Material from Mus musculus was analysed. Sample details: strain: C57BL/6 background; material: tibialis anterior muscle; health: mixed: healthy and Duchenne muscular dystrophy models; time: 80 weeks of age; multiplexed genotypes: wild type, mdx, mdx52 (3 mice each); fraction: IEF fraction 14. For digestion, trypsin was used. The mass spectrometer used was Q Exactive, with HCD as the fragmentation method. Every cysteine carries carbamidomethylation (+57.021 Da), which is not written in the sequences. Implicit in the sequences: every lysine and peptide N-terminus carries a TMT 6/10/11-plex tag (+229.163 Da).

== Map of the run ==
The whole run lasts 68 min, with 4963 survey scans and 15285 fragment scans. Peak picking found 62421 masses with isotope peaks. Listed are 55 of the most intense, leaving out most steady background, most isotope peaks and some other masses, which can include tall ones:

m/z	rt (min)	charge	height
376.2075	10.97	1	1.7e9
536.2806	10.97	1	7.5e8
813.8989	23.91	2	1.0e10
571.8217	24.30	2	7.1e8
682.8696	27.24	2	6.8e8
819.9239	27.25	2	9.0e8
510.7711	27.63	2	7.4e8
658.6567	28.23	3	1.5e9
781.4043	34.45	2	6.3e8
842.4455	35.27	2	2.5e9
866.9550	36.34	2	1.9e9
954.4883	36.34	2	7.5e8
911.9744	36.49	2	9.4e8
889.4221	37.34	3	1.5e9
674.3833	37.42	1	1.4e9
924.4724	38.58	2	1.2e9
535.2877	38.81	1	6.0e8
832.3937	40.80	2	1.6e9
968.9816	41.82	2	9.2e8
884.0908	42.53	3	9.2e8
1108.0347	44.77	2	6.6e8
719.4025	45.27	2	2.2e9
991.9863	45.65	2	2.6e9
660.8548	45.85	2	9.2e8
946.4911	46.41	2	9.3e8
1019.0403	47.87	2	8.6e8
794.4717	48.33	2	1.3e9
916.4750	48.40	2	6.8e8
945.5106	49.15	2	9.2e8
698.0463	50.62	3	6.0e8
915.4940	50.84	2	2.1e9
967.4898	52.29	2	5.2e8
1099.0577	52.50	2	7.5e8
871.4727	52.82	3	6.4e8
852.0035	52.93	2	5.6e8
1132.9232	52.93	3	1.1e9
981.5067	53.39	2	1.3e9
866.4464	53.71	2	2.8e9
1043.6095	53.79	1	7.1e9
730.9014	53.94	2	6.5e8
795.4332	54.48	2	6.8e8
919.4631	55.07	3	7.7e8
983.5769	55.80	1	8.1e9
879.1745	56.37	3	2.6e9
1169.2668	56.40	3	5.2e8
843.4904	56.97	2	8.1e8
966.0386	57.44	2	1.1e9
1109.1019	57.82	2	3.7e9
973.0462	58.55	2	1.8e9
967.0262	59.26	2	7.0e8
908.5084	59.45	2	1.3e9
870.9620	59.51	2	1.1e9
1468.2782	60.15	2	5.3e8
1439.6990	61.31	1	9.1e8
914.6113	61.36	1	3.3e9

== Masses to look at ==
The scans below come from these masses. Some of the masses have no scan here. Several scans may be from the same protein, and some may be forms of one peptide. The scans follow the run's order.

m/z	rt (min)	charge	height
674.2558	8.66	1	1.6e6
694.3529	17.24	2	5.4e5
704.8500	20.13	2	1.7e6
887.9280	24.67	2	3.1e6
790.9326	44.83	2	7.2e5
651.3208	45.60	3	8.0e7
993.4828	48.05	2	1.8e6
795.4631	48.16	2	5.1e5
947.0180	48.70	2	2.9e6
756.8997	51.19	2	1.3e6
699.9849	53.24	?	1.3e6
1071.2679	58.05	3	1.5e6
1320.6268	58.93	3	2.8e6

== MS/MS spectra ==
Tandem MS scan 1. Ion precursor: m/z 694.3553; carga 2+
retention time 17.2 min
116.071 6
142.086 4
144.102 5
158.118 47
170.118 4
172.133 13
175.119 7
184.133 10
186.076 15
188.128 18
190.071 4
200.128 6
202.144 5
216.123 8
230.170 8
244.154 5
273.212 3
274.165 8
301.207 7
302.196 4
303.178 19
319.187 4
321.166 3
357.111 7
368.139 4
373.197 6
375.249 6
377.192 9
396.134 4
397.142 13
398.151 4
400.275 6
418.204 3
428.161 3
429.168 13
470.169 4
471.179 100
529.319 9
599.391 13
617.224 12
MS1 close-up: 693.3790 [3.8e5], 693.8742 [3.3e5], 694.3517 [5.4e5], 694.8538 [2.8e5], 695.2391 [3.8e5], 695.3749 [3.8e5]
Putative peptide: AVEPSQEN(+0.98)GAR
Reliability: 0.75
Competing matches: anything else (prob. 0.25)
Interpreted peaks:
ion	m/z
y1	175.119
whole tag	230.170
a1	273.212
b1	301.207
y3	303.178
b2	400.275
y4	418.204
b3	529.319

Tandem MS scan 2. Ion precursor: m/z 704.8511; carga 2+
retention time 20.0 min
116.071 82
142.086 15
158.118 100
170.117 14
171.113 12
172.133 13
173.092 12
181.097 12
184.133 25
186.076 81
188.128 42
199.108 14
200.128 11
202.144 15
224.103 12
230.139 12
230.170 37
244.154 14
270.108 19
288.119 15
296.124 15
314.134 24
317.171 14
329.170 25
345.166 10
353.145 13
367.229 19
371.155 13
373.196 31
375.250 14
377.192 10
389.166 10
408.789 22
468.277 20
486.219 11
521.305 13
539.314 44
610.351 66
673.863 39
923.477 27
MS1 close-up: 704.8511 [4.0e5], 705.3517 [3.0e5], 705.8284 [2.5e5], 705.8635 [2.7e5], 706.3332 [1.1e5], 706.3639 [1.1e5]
Putative peptide: HTAAPTDPTDGP
Reliability: 0.99
Interpreted peaks:
ion	m/z
y1	116.071
y2	173.092
whole tag	230.170
y3-H2O	270.108
y3	288.119
int PTD-H2O	296.124
int PTD	314.134
b1	367.229
y4-H2O	371.155
y4	389.166
b2	468.277
y5	486.219
b3-H2O	521.305
b3	539.314
b4	610.351
b7	923.477

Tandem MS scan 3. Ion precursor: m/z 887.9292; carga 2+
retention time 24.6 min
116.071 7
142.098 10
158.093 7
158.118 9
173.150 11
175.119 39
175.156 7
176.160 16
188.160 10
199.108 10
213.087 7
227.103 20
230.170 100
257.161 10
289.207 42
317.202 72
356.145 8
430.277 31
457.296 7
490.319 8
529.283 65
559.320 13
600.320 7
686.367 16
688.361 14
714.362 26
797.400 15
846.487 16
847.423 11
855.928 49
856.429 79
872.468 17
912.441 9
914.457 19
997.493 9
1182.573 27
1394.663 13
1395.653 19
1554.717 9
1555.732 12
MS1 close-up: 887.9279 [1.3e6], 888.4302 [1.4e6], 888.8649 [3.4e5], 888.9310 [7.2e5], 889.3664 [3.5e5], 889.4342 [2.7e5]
Putative peptide: SPDANM(+15.99)PEEEGVVR
Reliability: 0.99
Interpreted peaks:
ion	m/z
y1-NH3	158.093
y1	175.119
whole tag	230.170
y2-NH3	257.161
a1	289.207
b1	317.202
int PEE	356.145
y4	430.277
b3	529.283
y5	559.320
b4	600.320
a5	686.367
y6	688.361
b5	714.362
b6-CH4SO	797.400
precursor-CH4SO++	855.928
precursor-CH4SO++ isotope	856.429
y8	914.457
y9-CH4SO	997.493
y11-CH4SO	1182.573
y13-CH4SO	1394.663

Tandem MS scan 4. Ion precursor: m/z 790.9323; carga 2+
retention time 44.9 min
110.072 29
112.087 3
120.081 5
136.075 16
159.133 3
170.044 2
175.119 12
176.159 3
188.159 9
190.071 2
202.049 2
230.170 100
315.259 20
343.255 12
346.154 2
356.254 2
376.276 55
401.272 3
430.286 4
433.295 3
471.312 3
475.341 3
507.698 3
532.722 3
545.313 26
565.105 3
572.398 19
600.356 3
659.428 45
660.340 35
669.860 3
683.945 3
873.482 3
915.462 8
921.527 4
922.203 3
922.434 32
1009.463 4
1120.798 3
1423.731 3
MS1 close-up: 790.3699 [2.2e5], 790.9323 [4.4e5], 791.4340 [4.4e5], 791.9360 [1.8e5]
Putative peptide: LSDDFDSPVK
Reliability: 0.99
Interpreted peaks:
ion	m/z
imm(F)	120.081
whole tag	230.170
a1	315.259
b1	343.255
y1	376.276
b2	430.286
y2	475.341
b3	545.313
y3	572.398
y4	659.428
b4	660.340
y6	921.527
b6	922.434
b7	1009.463

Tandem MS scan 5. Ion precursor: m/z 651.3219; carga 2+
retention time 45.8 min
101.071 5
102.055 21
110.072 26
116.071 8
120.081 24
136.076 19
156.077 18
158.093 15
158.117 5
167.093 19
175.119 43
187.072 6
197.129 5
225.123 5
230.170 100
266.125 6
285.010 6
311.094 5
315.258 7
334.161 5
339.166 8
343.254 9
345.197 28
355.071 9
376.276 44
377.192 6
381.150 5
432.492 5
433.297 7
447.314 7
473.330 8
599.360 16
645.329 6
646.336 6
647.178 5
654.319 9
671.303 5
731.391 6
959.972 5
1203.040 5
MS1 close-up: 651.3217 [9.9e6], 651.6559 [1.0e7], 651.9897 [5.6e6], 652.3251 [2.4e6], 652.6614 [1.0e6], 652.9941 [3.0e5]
Putative peptide: unknown

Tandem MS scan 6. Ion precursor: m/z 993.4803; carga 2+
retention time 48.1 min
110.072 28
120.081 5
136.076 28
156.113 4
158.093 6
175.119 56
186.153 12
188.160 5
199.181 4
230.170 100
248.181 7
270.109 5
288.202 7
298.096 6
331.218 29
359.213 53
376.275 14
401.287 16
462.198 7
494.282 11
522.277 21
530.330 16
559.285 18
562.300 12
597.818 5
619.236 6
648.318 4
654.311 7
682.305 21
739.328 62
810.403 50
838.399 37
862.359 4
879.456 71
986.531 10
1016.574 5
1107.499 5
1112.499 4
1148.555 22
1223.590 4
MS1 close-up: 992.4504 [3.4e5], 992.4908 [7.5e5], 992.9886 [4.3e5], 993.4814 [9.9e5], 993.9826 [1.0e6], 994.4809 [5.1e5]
Putative peptide: EYCGVPGDGYEELIR
Reliability: 0.99
Interpreted peaks:
ion	m/z
imm(Y)	136.076
y1-NH3	158.093
y1	175.119
whole tag	230.170
int PGD	270.109
y2	288.202
a1	331.218
b1	359.213
y3	401.287
a2	494.282
b2	522.277
y4	530.330
int PGDGYE	619.236
a3	654.311
b3	682.305
b4	739.328
a5	810.403
b5	838.399
y7	879.456
b8	1107.499
y10	1148.555

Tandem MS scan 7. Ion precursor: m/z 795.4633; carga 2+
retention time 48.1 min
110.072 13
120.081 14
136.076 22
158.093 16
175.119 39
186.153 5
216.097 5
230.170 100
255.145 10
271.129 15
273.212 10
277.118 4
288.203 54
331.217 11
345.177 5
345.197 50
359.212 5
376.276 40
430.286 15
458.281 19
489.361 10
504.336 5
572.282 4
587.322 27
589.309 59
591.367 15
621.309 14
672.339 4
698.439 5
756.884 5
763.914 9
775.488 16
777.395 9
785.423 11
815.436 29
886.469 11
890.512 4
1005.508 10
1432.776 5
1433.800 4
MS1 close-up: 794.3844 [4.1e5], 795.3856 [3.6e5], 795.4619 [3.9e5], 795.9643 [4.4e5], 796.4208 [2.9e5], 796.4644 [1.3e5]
Putative peptide: DIEIDALSQK
Reliability: 0.99
Interpreted peaks:
ion	m/z
whole tag	230.170
b1	345.197
y1	376.276
a2	430.286
b2	458.281
y2	504.336
b3	587.322
y3	591.367
y5	775.488
b5	815.436
b6	886.469
y6	890.512

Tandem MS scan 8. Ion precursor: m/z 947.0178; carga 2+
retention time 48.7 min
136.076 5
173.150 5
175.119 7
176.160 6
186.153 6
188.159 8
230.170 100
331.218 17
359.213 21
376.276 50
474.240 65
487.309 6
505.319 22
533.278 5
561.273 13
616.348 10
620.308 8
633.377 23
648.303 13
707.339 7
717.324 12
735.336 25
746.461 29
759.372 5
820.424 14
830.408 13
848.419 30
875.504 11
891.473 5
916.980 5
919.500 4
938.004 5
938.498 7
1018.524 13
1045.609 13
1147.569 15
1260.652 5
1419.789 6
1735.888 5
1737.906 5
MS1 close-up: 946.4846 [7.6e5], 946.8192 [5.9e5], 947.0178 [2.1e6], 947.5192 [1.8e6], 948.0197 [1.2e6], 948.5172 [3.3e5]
Putative peptide: EDSSSLVAELQEK
Reliability: 0.99
Interpreted peaks:
ion	m/z
whole tag	230.170
a1	331.218
b1	359.213
y1	376.276
b2	474.240
y2-H2O	487.309
y2	505.319
a3	533.278
b3	561.273
y3-NH3	616.348
a4	620.308
y3	633.377
b4	648.303
a5	707.339
b5-H2O	717.324
b5	735.336
y4	746.461
a6	820.424
b6-H2O	830.408
b6	848.419
y5	875.504
precursor-H2O++	938.004
precursor-NH3++	938.498
b8	1018.524
y7	1045.609
b9	1147.569
b10	1260.652
y11	1419.789

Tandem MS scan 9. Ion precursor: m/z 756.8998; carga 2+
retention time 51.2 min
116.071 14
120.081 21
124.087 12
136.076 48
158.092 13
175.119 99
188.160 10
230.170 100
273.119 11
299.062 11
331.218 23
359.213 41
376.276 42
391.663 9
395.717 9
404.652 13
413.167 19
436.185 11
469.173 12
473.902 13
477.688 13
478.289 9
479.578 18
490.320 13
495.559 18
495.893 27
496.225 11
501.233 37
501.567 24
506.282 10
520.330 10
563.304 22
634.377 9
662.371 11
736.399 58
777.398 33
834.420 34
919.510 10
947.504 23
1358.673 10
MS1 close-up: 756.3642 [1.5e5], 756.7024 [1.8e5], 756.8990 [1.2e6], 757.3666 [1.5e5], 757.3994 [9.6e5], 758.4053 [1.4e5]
Putative peptide: EFGVN(+0.98)GLIYDR
Reliability: 0.99
Interpreted peaks:
ion	m/z
imm(F)	120.081
imm(Y)	136.076
y1-NH3	158.092
y1	175.119
whole tag	230.170
y2-NH3	273.119
a1	331.218
b1	359.213
y3-NH3	436.185
a2	478.289
b2	506.282
b3	563.304
a4	634.377
b4	662.371
y6	736.399
b5	777.398
b6	834.420
a7	919.510
b7	947.504

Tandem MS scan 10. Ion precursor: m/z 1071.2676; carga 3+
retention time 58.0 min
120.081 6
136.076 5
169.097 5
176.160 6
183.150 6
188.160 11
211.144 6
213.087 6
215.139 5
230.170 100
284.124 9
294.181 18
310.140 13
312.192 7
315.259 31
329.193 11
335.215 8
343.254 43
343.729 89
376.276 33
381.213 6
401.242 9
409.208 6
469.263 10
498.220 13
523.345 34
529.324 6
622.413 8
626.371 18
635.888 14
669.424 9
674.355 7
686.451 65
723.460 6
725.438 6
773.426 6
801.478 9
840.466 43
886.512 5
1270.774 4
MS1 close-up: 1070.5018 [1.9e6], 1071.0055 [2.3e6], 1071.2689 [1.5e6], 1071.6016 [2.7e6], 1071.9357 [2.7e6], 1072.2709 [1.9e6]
Putative peptide: IPADVDPLTITSSLSSDGVLTVN(+0.98)GPRK
Reliability: 0.90
Interpreted peaks:
ion	m/z
int PA	169.097
int PL-CO	183.150
int PL	211.144
int DP	213.087
int LT	215.139
whole tag	230.170
int PAD	284.124
int PLT-H2O	294.181
int PLT	312.192
a1	315.259
y4-NH3++	335.215
b1	343.254
y4++	343.729
y1	376.276
y5++	401.242
int PADVD	498.220
b4	626.371
y10++	635.888
y4-NH3	669.424
y4	686.451
b5	725.438
y5	801.478
b6	840.466
y10	1270.774

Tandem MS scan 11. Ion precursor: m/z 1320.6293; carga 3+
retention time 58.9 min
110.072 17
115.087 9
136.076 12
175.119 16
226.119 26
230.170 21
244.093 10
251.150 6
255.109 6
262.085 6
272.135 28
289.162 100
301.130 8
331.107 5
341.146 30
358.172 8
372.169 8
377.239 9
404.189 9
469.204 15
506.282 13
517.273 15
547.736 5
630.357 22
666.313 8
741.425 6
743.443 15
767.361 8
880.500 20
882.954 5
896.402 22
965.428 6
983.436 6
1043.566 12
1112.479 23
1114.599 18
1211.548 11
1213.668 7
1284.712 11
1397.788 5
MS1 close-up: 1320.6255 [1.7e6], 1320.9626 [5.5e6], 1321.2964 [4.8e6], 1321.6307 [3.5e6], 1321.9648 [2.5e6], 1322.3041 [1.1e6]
Putative peptide: FECTESEVM(+15.99)NSLYSGDPQDQLAVAYHLIIDNR
Reliability: 0.99
Interpreted peaks:
ion	m/z
imm(H)	110.072
imm(Y)	136.076
y1	175.119
int PQ	226.119
whole tag	230.170
int QD	244.093
int HL	251.150
int CT	262.085
y2-NH3	272.135
y2	289.162
int YH	301.130
int DPQ	341.146
int AYH	372.169
b1	377.239
y3	404.189
int PQDQ	469.204
b2	506.282
y4	517.273
y5	630.357
b3	666.313
y6	743.443
b4	767.361
y7	880.500
b5	896.402
b6-H2O	965.428
b6	983.436
y8	1043.566
b7	1112.479
y9	1114.599
b8	1211.548
y10	1213.668
y11	1284.712
y12	1397.788

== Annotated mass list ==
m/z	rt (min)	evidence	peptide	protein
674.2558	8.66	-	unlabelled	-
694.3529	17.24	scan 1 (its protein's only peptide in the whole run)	AVEPSQEN(+0.98)GAR (uncertain)	Rcsd1, if the peptide is right (rests on one peptide)
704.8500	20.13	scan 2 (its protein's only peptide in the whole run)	HTAAPTDPTDGP	Plp2 (rests on one peptide)
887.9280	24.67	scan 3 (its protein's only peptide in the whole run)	SPDANM(+15.99)PEEEGVVR	Rcsd1 (rests on one peptide)
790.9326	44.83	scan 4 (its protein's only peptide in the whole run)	LSDDFDSPVK	Rsf1 (rests on one peptide)
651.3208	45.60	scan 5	unlabelled	-
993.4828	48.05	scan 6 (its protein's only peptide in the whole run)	EYCGVPGDGYEELIR	Ambp (rests on one peptide)
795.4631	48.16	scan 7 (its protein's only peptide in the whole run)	DIEIDALSQK	Trip11 (rests on one peptide)
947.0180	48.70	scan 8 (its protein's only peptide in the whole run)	EDSSSLVAELQEK	Rb1cc1 (rests on one peptide)
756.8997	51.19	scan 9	EFGVN(+0.98)GLIYDR	Gpcpd1
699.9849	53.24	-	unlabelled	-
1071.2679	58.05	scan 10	IPADVDPLTITSSLSSDGVLTVN(+0.98)GPRK	Cryab
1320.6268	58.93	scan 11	FECTESEVM(+15.99)NSLYSGDPQDQLAVAYHLIIDNR	Prkaa2